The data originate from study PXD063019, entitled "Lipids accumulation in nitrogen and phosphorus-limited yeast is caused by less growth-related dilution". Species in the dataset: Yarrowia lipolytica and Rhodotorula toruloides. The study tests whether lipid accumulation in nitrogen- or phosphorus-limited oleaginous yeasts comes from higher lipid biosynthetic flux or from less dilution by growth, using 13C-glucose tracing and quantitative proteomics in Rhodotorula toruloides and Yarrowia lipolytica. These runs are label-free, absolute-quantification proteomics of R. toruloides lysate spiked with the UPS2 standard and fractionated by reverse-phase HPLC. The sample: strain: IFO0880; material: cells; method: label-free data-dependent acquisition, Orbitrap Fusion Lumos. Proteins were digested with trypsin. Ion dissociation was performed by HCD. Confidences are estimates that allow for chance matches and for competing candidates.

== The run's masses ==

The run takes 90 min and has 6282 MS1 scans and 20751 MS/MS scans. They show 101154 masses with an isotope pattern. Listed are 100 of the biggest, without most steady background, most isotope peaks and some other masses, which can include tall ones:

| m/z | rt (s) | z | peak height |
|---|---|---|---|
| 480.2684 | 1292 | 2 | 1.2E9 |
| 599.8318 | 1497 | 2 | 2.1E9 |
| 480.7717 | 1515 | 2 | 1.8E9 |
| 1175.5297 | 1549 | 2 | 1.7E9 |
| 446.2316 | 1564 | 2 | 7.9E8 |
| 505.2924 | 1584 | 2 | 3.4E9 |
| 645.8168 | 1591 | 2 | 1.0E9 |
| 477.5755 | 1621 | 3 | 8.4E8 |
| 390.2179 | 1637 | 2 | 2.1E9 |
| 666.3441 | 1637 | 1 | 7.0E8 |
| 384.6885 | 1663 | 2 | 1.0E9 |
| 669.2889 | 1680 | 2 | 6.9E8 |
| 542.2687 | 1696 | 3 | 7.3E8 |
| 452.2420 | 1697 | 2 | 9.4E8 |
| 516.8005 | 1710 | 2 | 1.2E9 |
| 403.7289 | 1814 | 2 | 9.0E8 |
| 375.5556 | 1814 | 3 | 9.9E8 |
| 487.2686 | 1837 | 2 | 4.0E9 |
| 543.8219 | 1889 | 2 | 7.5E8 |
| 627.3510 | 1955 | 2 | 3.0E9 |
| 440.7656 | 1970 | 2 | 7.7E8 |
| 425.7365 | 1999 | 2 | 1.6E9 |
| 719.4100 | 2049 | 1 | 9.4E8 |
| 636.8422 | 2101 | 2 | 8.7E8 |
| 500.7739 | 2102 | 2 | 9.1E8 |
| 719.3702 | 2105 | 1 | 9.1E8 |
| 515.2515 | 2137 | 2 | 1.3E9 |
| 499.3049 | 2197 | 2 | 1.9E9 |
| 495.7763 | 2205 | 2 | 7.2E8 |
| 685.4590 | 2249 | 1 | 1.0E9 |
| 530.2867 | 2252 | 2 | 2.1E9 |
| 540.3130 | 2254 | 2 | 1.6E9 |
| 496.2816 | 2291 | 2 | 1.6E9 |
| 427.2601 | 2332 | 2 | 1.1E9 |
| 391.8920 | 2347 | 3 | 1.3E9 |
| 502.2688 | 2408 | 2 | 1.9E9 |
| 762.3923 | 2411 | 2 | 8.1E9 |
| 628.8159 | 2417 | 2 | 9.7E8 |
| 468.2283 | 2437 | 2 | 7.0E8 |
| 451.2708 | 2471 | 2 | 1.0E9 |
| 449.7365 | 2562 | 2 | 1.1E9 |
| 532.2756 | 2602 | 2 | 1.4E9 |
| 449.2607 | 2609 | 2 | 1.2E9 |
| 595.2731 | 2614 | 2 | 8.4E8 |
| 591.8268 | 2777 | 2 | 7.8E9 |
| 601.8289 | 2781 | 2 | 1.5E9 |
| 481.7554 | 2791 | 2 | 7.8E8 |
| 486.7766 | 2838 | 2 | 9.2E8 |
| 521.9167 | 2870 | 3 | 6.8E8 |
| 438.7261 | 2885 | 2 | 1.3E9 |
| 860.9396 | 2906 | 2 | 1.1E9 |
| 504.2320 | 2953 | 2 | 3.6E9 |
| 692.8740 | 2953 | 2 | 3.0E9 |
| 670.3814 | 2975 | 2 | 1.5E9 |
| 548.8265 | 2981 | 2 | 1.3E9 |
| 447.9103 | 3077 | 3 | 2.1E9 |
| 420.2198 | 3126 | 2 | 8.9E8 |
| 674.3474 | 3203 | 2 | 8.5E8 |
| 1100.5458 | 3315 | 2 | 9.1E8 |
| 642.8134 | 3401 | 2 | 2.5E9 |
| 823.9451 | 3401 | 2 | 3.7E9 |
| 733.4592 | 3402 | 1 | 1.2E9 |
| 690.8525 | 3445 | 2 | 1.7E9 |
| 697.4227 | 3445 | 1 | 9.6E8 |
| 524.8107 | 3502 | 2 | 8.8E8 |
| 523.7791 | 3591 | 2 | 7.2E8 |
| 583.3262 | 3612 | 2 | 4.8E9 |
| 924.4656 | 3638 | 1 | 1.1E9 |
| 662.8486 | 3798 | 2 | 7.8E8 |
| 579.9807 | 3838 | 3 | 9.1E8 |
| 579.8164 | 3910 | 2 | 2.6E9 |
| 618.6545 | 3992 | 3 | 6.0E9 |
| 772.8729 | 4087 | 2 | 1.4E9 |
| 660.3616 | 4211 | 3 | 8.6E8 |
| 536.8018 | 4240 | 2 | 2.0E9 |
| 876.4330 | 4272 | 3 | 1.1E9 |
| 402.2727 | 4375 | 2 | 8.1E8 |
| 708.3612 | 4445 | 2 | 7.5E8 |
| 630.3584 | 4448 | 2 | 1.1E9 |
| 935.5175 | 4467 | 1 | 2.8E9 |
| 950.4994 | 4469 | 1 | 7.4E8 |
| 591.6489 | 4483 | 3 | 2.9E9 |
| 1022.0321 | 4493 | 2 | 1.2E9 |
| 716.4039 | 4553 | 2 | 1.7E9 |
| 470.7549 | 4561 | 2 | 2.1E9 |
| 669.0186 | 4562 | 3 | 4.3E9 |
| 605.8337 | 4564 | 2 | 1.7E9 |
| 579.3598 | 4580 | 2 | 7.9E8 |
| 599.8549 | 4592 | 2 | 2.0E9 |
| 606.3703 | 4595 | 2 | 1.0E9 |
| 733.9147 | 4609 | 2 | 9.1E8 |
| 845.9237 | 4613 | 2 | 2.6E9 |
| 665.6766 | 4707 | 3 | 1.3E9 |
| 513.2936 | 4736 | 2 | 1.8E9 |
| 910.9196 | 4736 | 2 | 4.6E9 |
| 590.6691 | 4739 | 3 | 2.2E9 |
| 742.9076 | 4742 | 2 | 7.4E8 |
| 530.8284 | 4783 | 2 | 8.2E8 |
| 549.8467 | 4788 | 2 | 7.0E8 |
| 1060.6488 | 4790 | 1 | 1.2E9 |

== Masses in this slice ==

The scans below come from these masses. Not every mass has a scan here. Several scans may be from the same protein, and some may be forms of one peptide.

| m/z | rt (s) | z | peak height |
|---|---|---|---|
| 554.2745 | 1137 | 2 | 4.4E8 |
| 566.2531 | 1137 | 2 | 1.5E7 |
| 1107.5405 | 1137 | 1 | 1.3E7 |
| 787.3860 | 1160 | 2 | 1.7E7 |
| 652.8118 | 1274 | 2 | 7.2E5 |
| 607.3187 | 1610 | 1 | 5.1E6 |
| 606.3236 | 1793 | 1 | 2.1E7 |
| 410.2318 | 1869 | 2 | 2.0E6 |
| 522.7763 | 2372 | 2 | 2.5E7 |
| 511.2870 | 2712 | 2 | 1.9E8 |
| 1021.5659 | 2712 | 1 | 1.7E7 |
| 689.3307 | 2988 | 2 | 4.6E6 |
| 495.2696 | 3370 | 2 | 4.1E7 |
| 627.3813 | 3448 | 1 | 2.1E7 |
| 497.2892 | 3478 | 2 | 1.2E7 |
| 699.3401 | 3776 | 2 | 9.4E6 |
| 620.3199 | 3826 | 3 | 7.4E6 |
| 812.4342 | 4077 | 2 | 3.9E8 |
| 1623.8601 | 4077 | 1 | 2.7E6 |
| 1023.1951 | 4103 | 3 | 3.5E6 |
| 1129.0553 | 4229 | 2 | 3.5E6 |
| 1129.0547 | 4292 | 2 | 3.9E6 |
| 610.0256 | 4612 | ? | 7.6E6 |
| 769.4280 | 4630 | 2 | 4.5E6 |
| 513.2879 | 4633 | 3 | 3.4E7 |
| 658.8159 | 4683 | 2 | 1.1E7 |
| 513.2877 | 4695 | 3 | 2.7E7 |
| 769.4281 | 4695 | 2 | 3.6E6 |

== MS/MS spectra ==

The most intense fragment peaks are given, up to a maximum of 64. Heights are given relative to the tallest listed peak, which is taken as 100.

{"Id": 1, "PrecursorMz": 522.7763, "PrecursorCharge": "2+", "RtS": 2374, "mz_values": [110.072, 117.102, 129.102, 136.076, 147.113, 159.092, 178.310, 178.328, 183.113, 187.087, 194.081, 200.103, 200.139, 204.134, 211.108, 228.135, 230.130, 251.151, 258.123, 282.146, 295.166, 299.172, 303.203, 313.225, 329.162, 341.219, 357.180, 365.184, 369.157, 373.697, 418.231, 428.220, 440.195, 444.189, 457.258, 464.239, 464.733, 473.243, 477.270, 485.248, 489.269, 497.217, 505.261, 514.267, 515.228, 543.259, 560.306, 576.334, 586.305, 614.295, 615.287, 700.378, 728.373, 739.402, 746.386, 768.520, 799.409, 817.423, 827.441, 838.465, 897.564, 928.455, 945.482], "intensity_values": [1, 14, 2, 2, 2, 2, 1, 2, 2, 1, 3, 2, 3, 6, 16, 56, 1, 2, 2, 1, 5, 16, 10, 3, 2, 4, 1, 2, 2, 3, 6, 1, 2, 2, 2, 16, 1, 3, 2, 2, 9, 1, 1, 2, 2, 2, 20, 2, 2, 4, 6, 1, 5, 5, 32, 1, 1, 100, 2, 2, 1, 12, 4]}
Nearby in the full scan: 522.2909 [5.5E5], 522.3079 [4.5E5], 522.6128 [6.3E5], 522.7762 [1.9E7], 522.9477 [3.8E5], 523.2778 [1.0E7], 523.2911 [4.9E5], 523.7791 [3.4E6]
Candidates:
- VQAWAADVGK (confidence 0.99)
Marked peaks:
- y8, 817.423
- b2, 228.135
- y7, 746.386
- y6, 560.306
- y9-H2O²⁺, 464.239
- b3, 299.172
- b2-NH3, 211.108
- y9-NH3, 928.455
- y3, 303.203
- y5, 489.269
- y2, 204.134
- y4, 418.231
- y7-H2O, 728.373
- y9, 945.482
- y9²⁺, 473.243
- a2, 200.139
- y7²⁺, 373.697
- AW internal, 258.123
- immonium W, 159.092
- AWA internal, 329.162
- y1, 147.113
- y1-H2O, 129.102
- b4, 485.248
- prec-NH3²⁺, 514.267
- a4, 457.258
- QA internal, 200.103
- y7-NH3²⁺, 365.184
- WAAD internal, 444.189
- AADV internal, 357.180
- b3-NH3, 282.146
- AW-CO internal, 230.130
- y8-H2O, 799.409
- y9-NH3²⁺, 464.733

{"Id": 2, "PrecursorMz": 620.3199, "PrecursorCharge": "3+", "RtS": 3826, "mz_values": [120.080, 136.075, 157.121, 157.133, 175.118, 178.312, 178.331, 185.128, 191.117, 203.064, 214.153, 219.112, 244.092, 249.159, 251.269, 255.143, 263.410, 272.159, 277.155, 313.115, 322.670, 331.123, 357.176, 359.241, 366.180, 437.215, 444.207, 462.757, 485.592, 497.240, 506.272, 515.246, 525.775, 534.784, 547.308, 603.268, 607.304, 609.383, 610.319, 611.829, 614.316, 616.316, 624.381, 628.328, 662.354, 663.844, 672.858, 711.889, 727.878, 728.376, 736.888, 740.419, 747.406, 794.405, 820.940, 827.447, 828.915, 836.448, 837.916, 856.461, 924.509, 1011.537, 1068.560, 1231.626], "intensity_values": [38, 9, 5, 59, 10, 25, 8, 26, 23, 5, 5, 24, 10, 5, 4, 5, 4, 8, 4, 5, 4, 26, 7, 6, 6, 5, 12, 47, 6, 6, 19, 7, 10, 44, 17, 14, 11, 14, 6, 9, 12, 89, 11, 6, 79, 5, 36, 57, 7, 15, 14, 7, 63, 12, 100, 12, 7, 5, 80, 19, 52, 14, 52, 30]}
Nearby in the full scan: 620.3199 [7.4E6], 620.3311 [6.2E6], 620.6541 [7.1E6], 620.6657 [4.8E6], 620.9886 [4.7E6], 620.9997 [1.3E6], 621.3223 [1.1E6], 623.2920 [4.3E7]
Candidates:
- ALSDQLYGSPSMHLAIR (confidence 0.99)
Marked peaks:
- y11²⁺, 616.316
- y15²⁺, 837.916
- a2, 157.133
- y8, 924.509
- y10, 1068.560
- y8²⁺, 462.757
- y10²⁺, 534.784
- y12²⁺, 672.858
- y11, 1231.626
- b2, 185.128
- SDQ internal, 331.123
- y9²⁺, 506.272
- y13-NH3²⁺, 728.376
- y5, 609.383
- y13²⁺, 736.888
- y9, 1011.537
- LSDQ internal, 444.207
- y7, 827.447
- prec-H2O³⁺, 614.316
- y14²⁺, 794.405
- y11-H2O²⁺, 607.304
- DQ internal, 244.092
- y1, 175.118
- y10-H2O²⁺, 525.775
- immonium Y, 136.075
- b3, 272.159
- DQL internal, 357.176
- y6, 740.419
- y15-H2O²⁺, 828.915
- b5, 515.246
- y13-H2O²⁺, 727.878
- b6-H2O, 610.319
- y3, 359.241
- b6, 628.328
- b5-H2O, 497.240
- SD internal, 203.064
- SDQ-H2O internal, 313.115
- y12-H2O²⁺, 663.844
- LY-CO internal, 249.159
- LY internal, 277.155

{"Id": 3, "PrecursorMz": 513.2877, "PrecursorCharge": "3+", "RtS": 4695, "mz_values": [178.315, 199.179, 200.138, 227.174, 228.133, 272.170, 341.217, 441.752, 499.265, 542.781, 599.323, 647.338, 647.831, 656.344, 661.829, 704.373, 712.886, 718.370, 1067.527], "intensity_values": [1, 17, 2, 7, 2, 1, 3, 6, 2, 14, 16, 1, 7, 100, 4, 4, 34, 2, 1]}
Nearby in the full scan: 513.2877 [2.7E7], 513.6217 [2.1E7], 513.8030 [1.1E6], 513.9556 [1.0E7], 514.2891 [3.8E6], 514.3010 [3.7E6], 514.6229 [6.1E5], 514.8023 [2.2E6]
Candidates:
- ILNLSDC[Nethylmaleimide]LLRPR (confidence 0.99)
Marked peaks:
- y10²⁺, 656.344
- y11²⁺, 712.886
- a2, 199.179
- y9²⁺, 599.323
- y8²⁺, 542.781
- y10-NH3²⁺, 647.831
- b2, 227.174
- y6²⁺, 441.752
- y11-NH3²⁺, 704.373
- b3, 341.217
- LN-CO internal, 200.138
- LN internal, 228.133
- y7²⁺, 499.265
- y8-NH3, 1067.527
- y2, 272.170
- y10-H2O²⁺, 647.338

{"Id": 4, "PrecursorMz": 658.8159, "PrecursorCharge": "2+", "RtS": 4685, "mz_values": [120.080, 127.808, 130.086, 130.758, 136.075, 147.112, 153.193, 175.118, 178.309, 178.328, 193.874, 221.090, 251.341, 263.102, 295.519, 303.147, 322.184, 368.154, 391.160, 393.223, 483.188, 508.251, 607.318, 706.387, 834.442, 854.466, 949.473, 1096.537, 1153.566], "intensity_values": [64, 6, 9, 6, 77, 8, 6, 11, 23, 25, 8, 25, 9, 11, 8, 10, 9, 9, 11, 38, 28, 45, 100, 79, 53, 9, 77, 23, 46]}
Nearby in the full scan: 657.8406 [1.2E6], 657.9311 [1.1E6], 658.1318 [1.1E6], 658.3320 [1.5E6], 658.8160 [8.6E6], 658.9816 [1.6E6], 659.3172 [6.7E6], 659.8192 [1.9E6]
Candidates:
- YGFDQVVDAFR (confidence 0.99)
Marked peaks:
- y5, 607.318
- y6, 706.387
- y8, 949.473
- immonium Y, 136.075
- immonium F, 120.080
- y7, 834.442
- y10, 1153.566
- y4, 508.251
- y3, 393.223
- b4, 483.188
- b2, 221.090
- y9, 1096.537
- y1, 175.118
- FD internal, 263.102
- FDQ internal, 391.160
- y2, 322.184
- b3, 368.154

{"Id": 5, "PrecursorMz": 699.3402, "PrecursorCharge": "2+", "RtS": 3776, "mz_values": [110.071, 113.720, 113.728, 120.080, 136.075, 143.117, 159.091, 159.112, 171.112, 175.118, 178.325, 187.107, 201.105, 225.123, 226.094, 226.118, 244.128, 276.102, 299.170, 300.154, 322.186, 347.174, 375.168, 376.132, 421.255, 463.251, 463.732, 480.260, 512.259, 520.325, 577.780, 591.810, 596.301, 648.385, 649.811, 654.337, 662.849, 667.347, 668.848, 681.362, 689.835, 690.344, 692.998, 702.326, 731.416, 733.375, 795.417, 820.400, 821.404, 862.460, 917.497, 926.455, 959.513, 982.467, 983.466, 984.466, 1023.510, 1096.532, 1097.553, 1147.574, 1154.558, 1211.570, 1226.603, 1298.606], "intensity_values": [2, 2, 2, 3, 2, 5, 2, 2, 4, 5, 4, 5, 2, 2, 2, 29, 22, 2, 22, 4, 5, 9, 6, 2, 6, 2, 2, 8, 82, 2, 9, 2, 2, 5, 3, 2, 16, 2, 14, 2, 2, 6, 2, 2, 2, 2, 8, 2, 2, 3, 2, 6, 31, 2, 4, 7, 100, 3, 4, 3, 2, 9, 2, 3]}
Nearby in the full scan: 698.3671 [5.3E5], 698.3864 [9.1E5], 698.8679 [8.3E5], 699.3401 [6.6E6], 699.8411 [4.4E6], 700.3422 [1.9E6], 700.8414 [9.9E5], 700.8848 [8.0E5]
Candidates:
- VSGMPMM[Oxidation]QVVFR (confidence 0.95)
Marked peaks:
- y8, 1023.510
- y8²⁺, 512.259
- y8-CH4SO, 959.513
- b3-H2O, 226.118
- b3, 244.128
- y10, 1211.570
- y9²⁺, 577.780
- a4, 347.174
- y6, 795.417
- y8-CH4SO²⁺, 480.260
- prec-H2O²⁺, 690.344
- y7, 926.455
- y3, 421.255
- b4, 375.168
- y1, 175.118
- y5, 648.385
- y2, 322.186
- b2, 187.107
- y11, 1298.606
- y7-CH4SO, 862.460
- y10-CH4SO, 1147.574
- y11²⁺, 649.811
- immonium F, 120.080
- y7²⁺, 463.732
- a2, 159.112
- y9, 1154.558
- y4, 520.325
- M[Oxidation]Q internal, 276.102
- y6-CH4SO, 731.416
- PMM[Oxidation]QVV internal, 702.326

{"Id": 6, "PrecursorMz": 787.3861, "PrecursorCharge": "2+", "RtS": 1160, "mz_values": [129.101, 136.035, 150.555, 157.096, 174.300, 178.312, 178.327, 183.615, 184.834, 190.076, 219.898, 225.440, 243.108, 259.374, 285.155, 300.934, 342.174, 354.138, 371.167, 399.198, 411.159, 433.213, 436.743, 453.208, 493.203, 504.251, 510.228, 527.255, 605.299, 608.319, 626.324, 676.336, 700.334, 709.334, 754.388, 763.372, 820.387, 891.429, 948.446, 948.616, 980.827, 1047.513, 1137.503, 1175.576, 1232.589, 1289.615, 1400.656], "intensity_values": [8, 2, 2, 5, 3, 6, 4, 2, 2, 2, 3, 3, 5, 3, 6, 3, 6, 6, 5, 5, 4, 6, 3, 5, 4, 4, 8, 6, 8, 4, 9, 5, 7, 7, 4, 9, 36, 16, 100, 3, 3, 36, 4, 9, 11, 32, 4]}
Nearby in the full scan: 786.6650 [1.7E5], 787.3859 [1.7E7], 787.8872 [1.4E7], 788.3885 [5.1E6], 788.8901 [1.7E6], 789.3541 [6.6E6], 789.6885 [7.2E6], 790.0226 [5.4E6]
Candidates:
- GVQGGQVGAGSATANSGR (confidence 0.99)
Marked peaks:
- y11, 948.446
- y9, 820.387
- y12, 1047.513
- y15, 1289.615
- y10, 891.429
- y14, 1232.589
- y13, 1175.576
- b7, 626.324
- y8, 763.372
- y6, 605.299
- b6-NH3, 510.228
- a2, 129.101
- y16-H2O²⁺, 700.334
- y16²⁺, 709.334
- y4, 433.213
- b3, 285.155
- b4, 342.174
- b6, 527.255
- y7, 676.336
- QGG internal, 243.108
- b5, 399.198
- QGGQ internal, 371.167
- b2, 157.096
- b9, 754.388
- y5, 504.251
- y16-NH3, 1400.656
- b7-H2O, 608.319

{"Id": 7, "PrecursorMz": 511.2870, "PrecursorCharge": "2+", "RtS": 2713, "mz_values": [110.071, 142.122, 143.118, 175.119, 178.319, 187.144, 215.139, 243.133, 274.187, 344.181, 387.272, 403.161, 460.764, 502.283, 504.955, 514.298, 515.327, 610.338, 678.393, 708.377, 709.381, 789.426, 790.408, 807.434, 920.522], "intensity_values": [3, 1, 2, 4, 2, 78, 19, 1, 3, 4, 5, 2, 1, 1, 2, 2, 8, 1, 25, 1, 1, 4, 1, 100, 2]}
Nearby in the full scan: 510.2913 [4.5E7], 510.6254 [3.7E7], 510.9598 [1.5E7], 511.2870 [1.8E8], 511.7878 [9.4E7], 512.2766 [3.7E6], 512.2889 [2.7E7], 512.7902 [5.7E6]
Candidates:
- TIEYQIVR (confidence 0.99)
Marked peaks:
- y6, 807.434
- a2, 187.144
- y5, 678.393
- b2, 215.139
- y4, 515.327
- y3, 387.272
- b3, 344.181
- y6-H2O, 789.426
- y1, 175.119
- y2, 274.187
- y7, 920.522
- IE internal, 243.133
- prec-H2O²⁺, 502.283
- y7²⁺, 460.764
- y6-NH3, 790.408

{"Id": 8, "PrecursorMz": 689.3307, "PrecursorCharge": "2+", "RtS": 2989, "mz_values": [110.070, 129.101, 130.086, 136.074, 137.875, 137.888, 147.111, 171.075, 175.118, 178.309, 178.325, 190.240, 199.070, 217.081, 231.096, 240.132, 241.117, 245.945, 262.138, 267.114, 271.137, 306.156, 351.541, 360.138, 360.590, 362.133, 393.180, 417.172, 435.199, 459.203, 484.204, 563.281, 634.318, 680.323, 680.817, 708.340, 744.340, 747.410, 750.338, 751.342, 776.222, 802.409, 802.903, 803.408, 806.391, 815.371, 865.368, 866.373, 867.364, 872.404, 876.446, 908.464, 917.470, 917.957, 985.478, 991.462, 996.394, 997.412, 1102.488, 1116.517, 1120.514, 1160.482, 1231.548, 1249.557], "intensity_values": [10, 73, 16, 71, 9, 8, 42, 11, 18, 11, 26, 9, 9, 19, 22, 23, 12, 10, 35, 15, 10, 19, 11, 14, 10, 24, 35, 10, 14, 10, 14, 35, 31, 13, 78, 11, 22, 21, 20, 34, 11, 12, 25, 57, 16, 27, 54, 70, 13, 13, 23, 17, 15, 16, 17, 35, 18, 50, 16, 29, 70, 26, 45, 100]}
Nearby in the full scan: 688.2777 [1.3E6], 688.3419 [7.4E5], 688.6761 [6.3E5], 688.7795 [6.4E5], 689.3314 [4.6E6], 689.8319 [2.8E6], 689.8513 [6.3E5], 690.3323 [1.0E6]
Candidates:
- KEEDELAGLMDK (confidence 0.99)
Marked peaks:
- y11, 1249.557
- prec-NH3²⁺, 680.817
- y1-H2O, 129.101
- y10, 1120.514
- b11, 1231.548
- y1, 147.111
- y2, 262.138
- y3, 393.180
- y5, 563.281
- y9, 991.462
- y6, 634.318
- b10, 1116.517
- b7, 815.371
- y8, 876.446
- b2-H2O, 240.132
- b6, 744.340
- y7, 747.410
- b9, 985.478
- y1-NH3, 130.086
- y10-H2O, 1102.488
- b4-H2O, 484.204
- b8, 872.404
- prec-H2O²⁺, 680.323
- b2-NH3, 241.117

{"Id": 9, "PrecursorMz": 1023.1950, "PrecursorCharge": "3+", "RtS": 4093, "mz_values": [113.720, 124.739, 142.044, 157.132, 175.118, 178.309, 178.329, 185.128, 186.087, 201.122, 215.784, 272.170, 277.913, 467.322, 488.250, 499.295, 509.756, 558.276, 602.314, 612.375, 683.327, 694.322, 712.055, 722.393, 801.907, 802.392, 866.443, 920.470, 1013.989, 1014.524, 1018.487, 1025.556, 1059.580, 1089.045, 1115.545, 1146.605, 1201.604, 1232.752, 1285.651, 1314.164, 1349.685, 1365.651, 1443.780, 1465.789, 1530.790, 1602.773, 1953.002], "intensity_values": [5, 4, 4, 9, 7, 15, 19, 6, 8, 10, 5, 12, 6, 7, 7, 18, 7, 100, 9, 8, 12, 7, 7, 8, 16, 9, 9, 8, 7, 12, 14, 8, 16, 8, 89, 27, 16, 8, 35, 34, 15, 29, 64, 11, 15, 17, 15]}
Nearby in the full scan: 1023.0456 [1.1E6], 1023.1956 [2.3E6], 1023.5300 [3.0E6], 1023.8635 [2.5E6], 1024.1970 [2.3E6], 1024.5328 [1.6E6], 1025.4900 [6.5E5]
Candidates:
- AIGQAGPAPQPHVGALPGYGLPPQVSPYGDR (confidence 0.90)
Marked peaks:
- y10²⁺, 558.276
- y10, 1115.545
- y12, 1285.651
- y26²⁺, 1314.164
- y15, 1602.773
- y15²⁺, 801.907
- y23²⁺, 1201.604
- y27²⁺, 1349.685
- b21, 1953.002
- y9, 1018.487
- b16, 1465.789
- a2, 157.132
- GQ internal, 186.087
- b22²⁺, 1025.556
- y21²⁺, 1089.045
- b20²⁺, 920.470
- y1, 175.118
- y9²⁺, 509.756
- PGYGL internal, 488.250
- y6, 694.322
- b2, 185.128

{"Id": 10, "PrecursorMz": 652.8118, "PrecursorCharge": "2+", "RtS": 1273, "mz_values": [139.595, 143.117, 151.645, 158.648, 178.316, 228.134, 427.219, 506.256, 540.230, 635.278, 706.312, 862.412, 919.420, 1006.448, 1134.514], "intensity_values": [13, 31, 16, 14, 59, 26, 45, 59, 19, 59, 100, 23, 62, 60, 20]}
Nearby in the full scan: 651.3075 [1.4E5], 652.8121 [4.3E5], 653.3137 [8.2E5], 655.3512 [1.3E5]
Candidates:
- GIGASGGVAGGGSSDR (confidence 0.90)
Marked peaks:
- y8, 706.312
- y11, 919.420
- y12, 1006.448
- y7, 635.278
- a2, 143.117
- b3, 228.134
- y10, 862.412
- y14, 1134.514

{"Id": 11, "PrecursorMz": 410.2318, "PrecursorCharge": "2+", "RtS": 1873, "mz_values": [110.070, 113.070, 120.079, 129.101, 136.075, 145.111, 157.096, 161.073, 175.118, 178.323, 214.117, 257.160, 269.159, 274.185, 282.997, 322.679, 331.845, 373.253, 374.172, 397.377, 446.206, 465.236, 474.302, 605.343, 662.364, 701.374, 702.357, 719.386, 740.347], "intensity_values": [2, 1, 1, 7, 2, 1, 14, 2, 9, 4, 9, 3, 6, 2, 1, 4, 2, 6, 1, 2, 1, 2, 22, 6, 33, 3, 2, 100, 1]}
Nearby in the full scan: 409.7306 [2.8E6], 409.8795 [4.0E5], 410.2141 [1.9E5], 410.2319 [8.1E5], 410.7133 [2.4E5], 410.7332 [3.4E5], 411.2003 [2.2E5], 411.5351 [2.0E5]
Candidates:
- VGGMTVVR with an M+1 precursor (confidence 0.99)
Marked peaks:
- y7, 719.386
- y6, 662.364
- y4, 474.302
- b2, 157.096
- b3, 214.117
- y1, 175.118
- a2, 129.101
- y5, 605.343
- y3, 373.253
- y6-H2O²⁺, 322.679
- y7-H2O, 701.374
- y2-NH3, 257.160
- y2, 274.185
- y7-NH3, 702.357
- b5, 446.206

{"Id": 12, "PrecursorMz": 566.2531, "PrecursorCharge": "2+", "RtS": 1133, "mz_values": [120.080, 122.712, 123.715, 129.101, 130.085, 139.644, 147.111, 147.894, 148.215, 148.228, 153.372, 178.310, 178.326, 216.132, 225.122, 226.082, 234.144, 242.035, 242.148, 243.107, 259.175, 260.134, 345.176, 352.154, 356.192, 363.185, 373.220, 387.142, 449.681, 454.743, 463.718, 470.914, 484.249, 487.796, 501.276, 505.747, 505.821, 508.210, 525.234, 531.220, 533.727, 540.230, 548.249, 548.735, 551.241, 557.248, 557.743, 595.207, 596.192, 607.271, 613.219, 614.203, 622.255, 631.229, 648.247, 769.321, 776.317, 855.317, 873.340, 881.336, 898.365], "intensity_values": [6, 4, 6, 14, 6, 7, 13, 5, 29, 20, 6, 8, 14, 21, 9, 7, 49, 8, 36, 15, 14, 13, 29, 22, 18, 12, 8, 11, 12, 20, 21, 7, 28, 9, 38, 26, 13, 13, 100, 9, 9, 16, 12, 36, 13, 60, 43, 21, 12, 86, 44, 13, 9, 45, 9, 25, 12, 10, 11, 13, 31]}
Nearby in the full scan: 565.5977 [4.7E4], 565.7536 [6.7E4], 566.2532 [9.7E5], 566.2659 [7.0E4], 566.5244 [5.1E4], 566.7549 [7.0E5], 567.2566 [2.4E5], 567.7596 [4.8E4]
Candidates: no reliable match

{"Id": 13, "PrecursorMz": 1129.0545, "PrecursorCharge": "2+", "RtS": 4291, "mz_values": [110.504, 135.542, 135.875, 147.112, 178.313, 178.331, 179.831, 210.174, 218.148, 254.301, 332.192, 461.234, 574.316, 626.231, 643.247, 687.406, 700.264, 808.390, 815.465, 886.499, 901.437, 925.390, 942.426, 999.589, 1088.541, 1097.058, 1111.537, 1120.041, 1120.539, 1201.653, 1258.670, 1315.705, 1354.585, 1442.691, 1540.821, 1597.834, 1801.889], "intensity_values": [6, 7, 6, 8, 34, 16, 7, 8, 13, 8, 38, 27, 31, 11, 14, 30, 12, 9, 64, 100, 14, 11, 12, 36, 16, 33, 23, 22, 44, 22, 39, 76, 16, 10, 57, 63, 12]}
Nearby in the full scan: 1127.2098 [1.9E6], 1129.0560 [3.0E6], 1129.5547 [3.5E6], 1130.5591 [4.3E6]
Candidates:
- LNNNGM[Oxidation]GPQGGAMIAGALLENAK (confidence 0.99)
Marked peaks:
- y9, 886.499
- y14, 1315.705
- y8, 815.465
- y17, 1597.834
- y16, 1540.821
- prec-NH3²⁺, 1120.539
- y13, 1258.670
- y3, 332.192
- y10, 999.589
- prec-CH4SO²⁺, 1097.058
- y5, 574.316
- y6, 687.406
- y4, 461.234
- prec-H2O²⁺, 1120.041
- y12, 1201.653
- b14-NH3, 1354.585
- b6-NH3, 643.247
- y19²⁺, 901.437
- y2, 218.148
- b7-NH3, 700.264
- y19, 1801.889
- b9, 942.426
- b9-NH3, 925.390
- y1, 147.112

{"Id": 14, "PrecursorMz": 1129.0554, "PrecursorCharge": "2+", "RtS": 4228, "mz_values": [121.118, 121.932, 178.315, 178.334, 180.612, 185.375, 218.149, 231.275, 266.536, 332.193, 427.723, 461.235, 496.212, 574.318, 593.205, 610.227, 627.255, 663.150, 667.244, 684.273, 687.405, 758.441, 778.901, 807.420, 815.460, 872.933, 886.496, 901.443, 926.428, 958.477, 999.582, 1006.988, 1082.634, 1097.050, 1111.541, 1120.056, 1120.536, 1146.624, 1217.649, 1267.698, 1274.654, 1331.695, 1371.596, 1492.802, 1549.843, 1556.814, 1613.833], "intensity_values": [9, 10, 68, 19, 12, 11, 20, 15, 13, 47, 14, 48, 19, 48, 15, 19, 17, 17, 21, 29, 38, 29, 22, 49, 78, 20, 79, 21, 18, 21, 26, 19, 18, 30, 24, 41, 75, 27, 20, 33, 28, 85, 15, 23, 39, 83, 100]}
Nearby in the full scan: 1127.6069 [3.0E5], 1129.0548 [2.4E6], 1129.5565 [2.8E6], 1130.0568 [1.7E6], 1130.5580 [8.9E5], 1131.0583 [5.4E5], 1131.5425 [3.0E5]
The same precursor as scan 13. A modification may sit on another residue here, which would move the fragments between the two sites. The peaks in common include scan 13's y3, y4, y5, y6, y8, y9, y10 and y19²⁺.
Candidates:
- LNNNGMGPQGGAM[Oxidation]IAGALLENAK (confidence 0.99)
Marked peaks:
- y17, 1613.833
- y14, 1331.695
- y16, 1556.814
- y9, 886.496
- y8, 815.460
- prec-NH3²⁺, 1120.536
- y17²⁺, 807.420
- y4, 461.235
- y5, 574.318
- y3, 332.193
- prec-H2O²⁺, 1120.056
- y6, 687.405
- y14-CH4SO, 1267.698
- prec-CH4SO²⁺, 1097.050
- b7-NH3, 684.273
- y7, 758.441
- y13, 1274.654
- y11, 1146.624
- y10, 999.582
- y16-CH4SO, 1492.802
- y16²⁺, 778.901
- y20²⁺, 958.477
- y19²⁺, 901.443
- y2, 218.149
- y18²⁺, 872.933
- y12, 1217.649
- b5-NH3, 496.212
- y21-NH3²⁺, 1006.988
- b9, 926.428
- b6-NH3, 627.255
- b14, 1371.596

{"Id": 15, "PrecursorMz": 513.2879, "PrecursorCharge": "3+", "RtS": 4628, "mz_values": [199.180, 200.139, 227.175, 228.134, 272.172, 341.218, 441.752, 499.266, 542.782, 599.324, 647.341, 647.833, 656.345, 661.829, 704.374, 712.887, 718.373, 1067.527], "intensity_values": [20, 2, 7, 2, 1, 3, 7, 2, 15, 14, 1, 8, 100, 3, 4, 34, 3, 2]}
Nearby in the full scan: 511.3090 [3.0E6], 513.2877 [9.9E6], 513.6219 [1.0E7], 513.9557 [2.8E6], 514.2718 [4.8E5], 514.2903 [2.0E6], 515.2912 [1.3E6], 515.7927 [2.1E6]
Same precursor as scan 3. Recurring here: scan 3's b3, y2, y6²⁺, y7²⁺, y8²⁺, y9²⁺, y10²⁺ and y11²⁺.
Candidates:
- ILNLSDC[Nethylmaleimide]LLRPR (confidence 0.99)
Marked peaks:
- y10²⁺, 656.345
- y11²⁺, 712.887
- a2, 199.180
- y8²⁺, 542.782
- y9²⁺, 599.324
- y10-NH3²⁺, 647.833
- b2, 227.175
- y6²⁺, 441.752
- y11-NH3²⁺, 704.374
- b3, 341.218
- LN-CO internal, 200.139
- LN internal, 228.134
- y7²⁺, 499.266
- y8-NH3, 1067.527
- y2, 272.172
- y10-H2O²⁺, 647.341

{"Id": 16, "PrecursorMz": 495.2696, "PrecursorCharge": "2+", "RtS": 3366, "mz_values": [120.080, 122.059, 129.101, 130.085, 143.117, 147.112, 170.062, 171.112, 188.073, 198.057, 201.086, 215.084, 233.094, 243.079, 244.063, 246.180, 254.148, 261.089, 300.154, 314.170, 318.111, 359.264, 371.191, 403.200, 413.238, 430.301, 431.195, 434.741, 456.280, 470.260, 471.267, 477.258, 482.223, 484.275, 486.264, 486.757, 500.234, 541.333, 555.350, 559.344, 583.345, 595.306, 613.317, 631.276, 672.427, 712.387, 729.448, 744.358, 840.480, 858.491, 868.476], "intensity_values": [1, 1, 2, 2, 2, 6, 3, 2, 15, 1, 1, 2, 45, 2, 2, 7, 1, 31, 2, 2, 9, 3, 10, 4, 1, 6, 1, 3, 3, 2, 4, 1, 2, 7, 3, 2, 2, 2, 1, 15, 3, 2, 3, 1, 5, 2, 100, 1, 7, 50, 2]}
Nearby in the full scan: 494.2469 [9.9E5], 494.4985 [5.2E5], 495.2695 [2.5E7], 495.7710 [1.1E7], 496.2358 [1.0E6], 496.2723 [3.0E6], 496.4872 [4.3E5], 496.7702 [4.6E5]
Candidates:
- MEGIEAIVK (confidence 0.99)
Marked peaks:
- y7, 729.448
- y8, 858.491
- a2, 233.094
- b2, 261.089
- y5, 559.344
- GIEA internal, 371.191
- b3, 318.111
- y2, 246.180
- y8-H2O, 840.480
- y4, 430.301
- y1, 147.112
- y6, 672.427
- a4, 403.200
- y3, 359.264
- prec-H2O²⁺, 486.264
- prec-NH3²⁺, 486.757
- IEA internal, 314.170
- EGI internal, 300.154
- y1-H2O, 129.101
- y1-NH3, 130.085
- y5-H2O, 541.333
- GI-CO internal, 143.117
- GI internal, 171.112
- b2-H2O, 243.079
- EA internal, 201.086
- b6, 631.276
- EAIV internal, 413.238
- b4, 431.195
- b7, 744.358

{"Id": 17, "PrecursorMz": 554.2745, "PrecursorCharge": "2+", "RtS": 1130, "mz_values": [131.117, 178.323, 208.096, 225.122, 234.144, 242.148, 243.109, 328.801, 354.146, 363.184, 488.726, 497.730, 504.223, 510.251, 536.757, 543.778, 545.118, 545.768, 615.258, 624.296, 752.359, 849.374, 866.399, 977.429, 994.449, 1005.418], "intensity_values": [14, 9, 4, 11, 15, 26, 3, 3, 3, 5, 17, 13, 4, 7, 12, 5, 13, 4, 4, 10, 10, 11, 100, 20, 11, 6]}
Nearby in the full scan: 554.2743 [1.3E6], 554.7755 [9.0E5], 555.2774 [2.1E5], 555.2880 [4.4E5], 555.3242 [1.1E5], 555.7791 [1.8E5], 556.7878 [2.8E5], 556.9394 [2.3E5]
Candidates:
- IQNQNFESK (confidence 0.99)
Marked peaks:
- y7, 866.399
- b2, 242.148
- y8-NH3, 977.429
- y8-H2O²⁺, 488.726
- y2, 234.144
- y8²⁺, 497.730
- y8, 994.449
- b2-NH3, 225.122
- y7-NH3, 849.374
- y5, 624.296
- y6, 752.359
- y4, 510.251
- y3, 363.184
- prec-NH3²⁺, 545.768
- QN internal, 243.109

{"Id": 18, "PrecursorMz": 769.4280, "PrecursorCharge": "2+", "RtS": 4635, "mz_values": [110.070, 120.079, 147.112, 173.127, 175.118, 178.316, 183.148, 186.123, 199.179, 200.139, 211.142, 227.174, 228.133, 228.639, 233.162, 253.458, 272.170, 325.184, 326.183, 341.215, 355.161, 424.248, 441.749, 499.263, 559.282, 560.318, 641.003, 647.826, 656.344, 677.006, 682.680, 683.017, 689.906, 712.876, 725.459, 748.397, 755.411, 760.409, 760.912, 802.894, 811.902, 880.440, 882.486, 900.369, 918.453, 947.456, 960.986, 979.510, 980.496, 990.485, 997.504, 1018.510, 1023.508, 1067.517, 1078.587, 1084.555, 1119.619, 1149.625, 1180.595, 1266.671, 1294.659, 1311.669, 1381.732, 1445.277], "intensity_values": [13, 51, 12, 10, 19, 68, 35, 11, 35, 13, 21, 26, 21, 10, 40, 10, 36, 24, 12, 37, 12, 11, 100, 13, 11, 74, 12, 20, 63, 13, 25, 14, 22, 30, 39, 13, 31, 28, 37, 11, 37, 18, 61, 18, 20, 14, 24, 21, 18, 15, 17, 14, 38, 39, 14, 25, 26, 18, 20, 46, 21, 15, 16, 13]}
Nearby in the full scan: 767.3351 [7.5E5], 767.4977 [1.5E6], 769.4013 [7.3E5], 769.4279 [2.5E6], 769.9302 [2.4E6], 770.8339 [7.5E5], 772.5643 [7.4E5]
Same neutral mass as scan 3, in a different charge state. The peaks in common include that scan's b2, b3, y2, y6²⁺, y7²⁺, y10²⁺ and y11²⁺.
Candidates:
- ILNLSDC[Nethylmaleimide]LLRPR (confidence 0.99)
Marked peaks:
- y6²⁺, 441.749
- y10²⁺, 656.344
- y6, 882.486
- b10, 1266.671
- y8-NH3, 1067.517
- prec-NH3²⁺, 760.912
- b3, 341.215
- y2, 272.170
- a2, 199.179
- y11²⁺, 712.876
- prec-H2O²⁺, 760.409
- b2, 227.174
- y8, 1084.555
- y7-H2O, 979.510
- y10-NH3, 1294.659
- LN internal, 228.133
- y10-NH3²⁺, 647.826
- y9-NH3, 1180.595
- y1, 175.118
- y7-NH3, 980.496
- b8, 997.504
- y10, 1311.669
- y7²⁺, 499.263
- LN-CO internal, 200.139

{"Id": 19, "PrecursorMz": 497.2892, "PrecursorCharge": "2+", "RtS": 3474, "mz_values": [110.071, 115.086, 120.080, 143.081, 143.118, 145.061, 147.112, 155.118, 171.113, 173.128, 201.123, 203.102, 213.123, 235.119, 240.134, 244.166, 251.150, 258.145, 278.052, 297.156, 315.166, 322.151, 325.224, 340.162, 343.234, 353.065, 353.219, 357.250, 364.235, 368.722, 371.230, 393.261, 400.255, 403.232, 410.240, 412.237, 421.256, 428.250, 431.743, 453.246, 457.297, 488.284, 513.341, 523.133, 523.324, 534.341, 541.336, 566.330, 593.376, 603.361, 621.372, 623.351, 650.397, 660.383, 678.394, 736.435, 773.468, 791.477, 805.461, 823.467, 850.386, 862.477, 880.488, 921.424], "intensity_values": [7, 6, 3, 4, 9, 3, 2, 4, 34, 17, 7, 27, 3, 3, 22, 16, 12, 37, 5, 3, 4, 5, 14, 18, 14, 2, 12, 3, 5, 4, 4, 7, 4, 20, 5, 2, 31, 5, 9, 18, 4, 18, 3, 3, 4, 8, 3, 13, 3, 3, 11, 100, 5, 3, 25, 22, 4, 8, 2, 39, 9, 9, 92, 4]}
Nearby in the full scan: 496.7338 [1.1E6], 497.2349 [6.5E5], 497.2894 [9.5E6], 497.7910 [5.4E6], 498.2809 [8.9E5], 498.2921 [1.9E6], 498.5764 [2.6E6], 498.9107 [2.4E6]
Candidates:
- IGSLGILHPS (confidence 0.99)
Marked peaks:
- y6, 623.351
- y9, 880.488
- y8, 823.467
- b3, 258.145
- b2, 171.113
- GILH internal, 421.256
- y2, 203.102
- b3-H2O, 240.134
- y7, 736.435
- y8-H2O²⁺, 403.232
- prec-H2O²⁺, 488.284
- y4, 453.246
- y3, 340.162
- SL-CO internal, 173.128
- a4, 343.234
- y5, 566.330
- LH internal, 251.150
- b4-H2O, 353.219
- y9-H2O, 862.477
- y9-H2O²⁺, 431.743
- a2, 143.118
- b8, 791.477
- SL internal, 201.123
- immonium H, 110.071
- b5, 428.250
- ILH internal, 364.235
- y3-H2O, 322.151
- b5-H2O, 410.240
- b8-H2O, 773.468
- b6-H2O, 523.324
- GSLG internal, 315.166
- y7²⁺, 368.722
- a5, 400.255
- b4, 371.230
- b6, 541.336
- a6, 513.341
- GS internal, 145.061
- HP internal, 235.119
- y8²⁺, 412.237
- y8-H2O, 805.461

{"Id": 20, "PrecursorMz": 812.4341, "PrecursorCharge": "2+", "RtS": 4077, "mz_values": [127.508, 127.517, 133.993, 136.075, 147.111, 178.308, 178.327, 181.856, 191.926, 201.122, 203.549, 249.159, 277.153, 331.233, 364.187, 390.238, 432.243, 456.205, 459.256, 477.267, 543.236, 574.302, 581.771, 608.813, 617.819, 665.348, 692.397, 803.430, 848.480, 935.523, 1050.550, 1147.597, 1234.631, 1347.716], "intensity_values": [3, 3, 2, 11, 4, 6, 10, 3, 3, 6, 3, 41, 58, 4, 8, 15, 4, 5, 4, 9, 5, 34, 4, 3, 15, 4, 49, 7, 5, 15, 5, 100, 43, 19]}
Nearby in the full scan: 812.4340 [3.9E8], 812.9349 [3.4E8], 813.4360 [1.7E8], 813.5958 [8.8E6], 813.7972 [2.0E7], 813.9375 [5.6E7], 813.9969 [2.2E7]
Candidates:
- LYLSPDSGVPTYALK (confidence 0.99)
Marked peaks:
- y11, 1147.597
- b2, 277.153
- y6, 692.397
- y12, 1234.631
- a2, 249.159
- y11²⁺, 574.302
- y13, 1347.716
- y12²⁺, 617.819
- b3, 390.238
- y9, 935.523
- immonium Y, 136.075
- b4, 477.267
- YLS internal, 364.187
- prec-H2O²⁺, 803.430
- LS internal, 201.122
- y8, 848.480
- y10, 1050.550
- PDSGV internal, 456.205
- b4-H2O, 459.256
- y3, 331.233
- y13-H2O²⁺, 665.348
- y1, 147.111
- y12-H2O²⁺, 608.813

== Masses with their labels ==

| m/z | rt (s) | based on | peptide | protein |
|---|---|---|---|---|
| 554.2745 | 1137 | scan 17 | IQNQNFESK | Putative GGC1-protein of the mitochondrial carrier family (A0A061BIG1) |
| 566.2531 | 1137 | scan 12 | unknown | - |
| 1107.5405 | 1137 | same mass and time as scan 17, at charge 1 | IQNQNFESK | Putative GGC1-protein of the mitochondrial carrier family (A0A061BIG1) |
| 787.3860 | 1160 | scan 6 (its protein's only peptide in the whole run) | GVQGGQVGAGSATANSGR | Proteophosphoglycan ppg4 (A0A2T0AEJ5) (rests on one peptide) |
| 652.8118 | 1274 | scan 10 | GIGASGGVAGGGSSDR | OTU domain-containing protein (A0A0K3CP69) |
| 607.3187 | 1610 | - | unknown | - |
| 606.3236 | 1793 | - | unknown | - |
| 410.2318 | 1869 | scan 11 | VGGMTVVR with an M+1 precursor | Putative GGC1-protein of the mitochondrial carrier family (A0A061BIG1) |
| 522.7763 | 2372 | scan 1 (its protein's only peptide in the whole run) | VQAWAADVGK | Uncharacterized protein (A0A0K3CL06) (rests on one peptide) |
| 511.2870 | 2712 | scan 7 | TIEYQIVR | phenylalanine--tRNA ligase (A0A0K3CC46) |
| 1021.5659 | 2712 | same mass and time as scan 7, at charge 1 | TIEYQIVR | phenylalanine--tRNA ligase (A0A0K3CC46) |
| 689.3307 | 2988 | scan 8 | KEEDELAGLMDK | BY PROTMAP: gi|342320572|gb|EGU12512.1| putative Ran GTPase activator [Rhodotorula glutinis ATCC 204091] (A0A0K3CDJ9) |
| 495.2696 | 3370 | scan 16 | MEGIEAIVK | BY PROTMAP: gi|342320572|gb|EGU12512.1| putative Ran GTPase activator [Rhodotorula glutinis ATCC 204091] (A0A0K3CDJ9) |
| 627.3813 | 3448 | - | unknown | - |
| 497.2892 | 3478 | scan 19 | IGSLGILHPS | phenylalanine--tRNA ligase (A0A0K3CC46) |
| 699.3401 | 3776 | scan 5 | VSGMPMM[Oxidation]QVVFR | Putative GGC1-protein of the mitochondrial carrier family (A0A061BIG1) |
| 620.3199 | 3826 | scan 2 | ALSDQLYGSPSMHLAIR | OTU domain-containing protein (A0A0K3CP69) |
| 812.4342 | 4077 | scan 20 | LYLSPDSGVPTYALK | phenylalanine--tRNA ligase (A0A0K3CC46) |
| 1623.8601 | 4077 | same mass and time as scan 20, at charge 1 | LYLSPDSGVPTYALK | phenylalanine--tRNA ligase (A0A0K3CC46) |
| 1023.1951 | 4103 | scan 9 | AIGQAGPAPQPHVGALPGYGLPPQVSPYGDR | phenylalanine--tRNA ligase (A0A0K3CC46) |
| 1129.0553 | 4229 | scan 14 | LNNNGMGPQGGAM[Oxidation]IAGALLENAK | BY PROTMAP: gi|342320572|gb|EGU12512.1| putative Ran GTPase activator [Rhodotorula glutinis ATCC 204091] (A0A0K3CDJ9) |
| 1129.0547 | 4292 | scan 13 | LNNNGM[Oxidation]GPQGGAMIAGALLENAK | BY PROTMAP: gi|342320572|gb|EGU12512.1| putative Ran GTPase activator [Rhodotorula glutinis ATCC 204091] (A0A0K3CDJ9) |
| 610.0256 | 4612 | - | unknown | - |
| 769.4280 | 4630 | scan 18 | ILNLSDC[Nethylmaleimide]LLRPR | BY PROTMAP: gi|342320572|gb|EGU12512.1| putative Ran GTPase activator [Rhodotorula glutinis ATCC 204091] (A0A0K3CDJ9) |
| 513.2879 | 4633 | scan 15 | ILNLSDC[Nethylmaleimide]LLRPR | BY PROTMAP: gi|342320572|gb|EGU12512.1| putative Ran GTPase activator [Rhodotorula glutinis ATCC 204091] (A0A0K3CDJ9) |
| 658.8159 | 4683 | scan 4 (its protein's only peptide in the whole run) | YGFDQVVDAFR | Uncharacterized protein (A0A2T0A7V7) (rests on one peptide) |
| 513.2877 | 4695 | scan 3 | ILNLSDC[Nethylmaleimide]LLRPR | BY PROTMAP: gi|342320572|gb|EGU12512.1| putative Ran GTPase activator [Rhodotorula glutinis ATCC 204091] (A0A0K3CDJ9) |
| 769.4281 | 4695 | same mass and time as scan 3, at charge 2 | ILNLSDC[Nethylmaleimide]LLRPR | BY PROTMAP: gi|342320572|gb|EGU12512.1| putative Ran GTPase activator [Rhodotorula glutinis ATCC 204091] (A0A0K3CDJ9) |

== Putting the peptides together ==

- Scans 2 and 10: 2 peptides of OTU domain-containing protein (FGENESH: predicted gene_13.183, A0A0K3CP69). These scans cover residues 96-112 and 384-399 of its 420 residues.
- Scans 3, 8, 13, 14, 15, 16 and 18: 4 peptides of BY PROTMAP: gi|342320572|gb|EGU12512.1| putative Ran GTPase activator [Rhodotorula glutinis ATCC 204091] (FGENESH: predicted gene_7.25, A0A0K3CDJ9). These scans cover residues 127-149, 210-218, 256-267 and 389-400 of its 404 residues.
- Scans 5, 11 and 17: 3 peptides of Putative GGC1-protein of the mitochondrial carrier family (AAT19DRAFT_13757, A0A061BIG1). These scans cover residues 45-56 and 236-252 of its 296 residues.
- Scans 7, 9, 19 and 20: 4 peptides of phenylalanine--tRNA ligase (FGENESH: predicted gene_3.437, A0A0K3CC46). These scans cover residues 325-355, 520-534, 903-910 and 1105-1114 of its 1136 residues.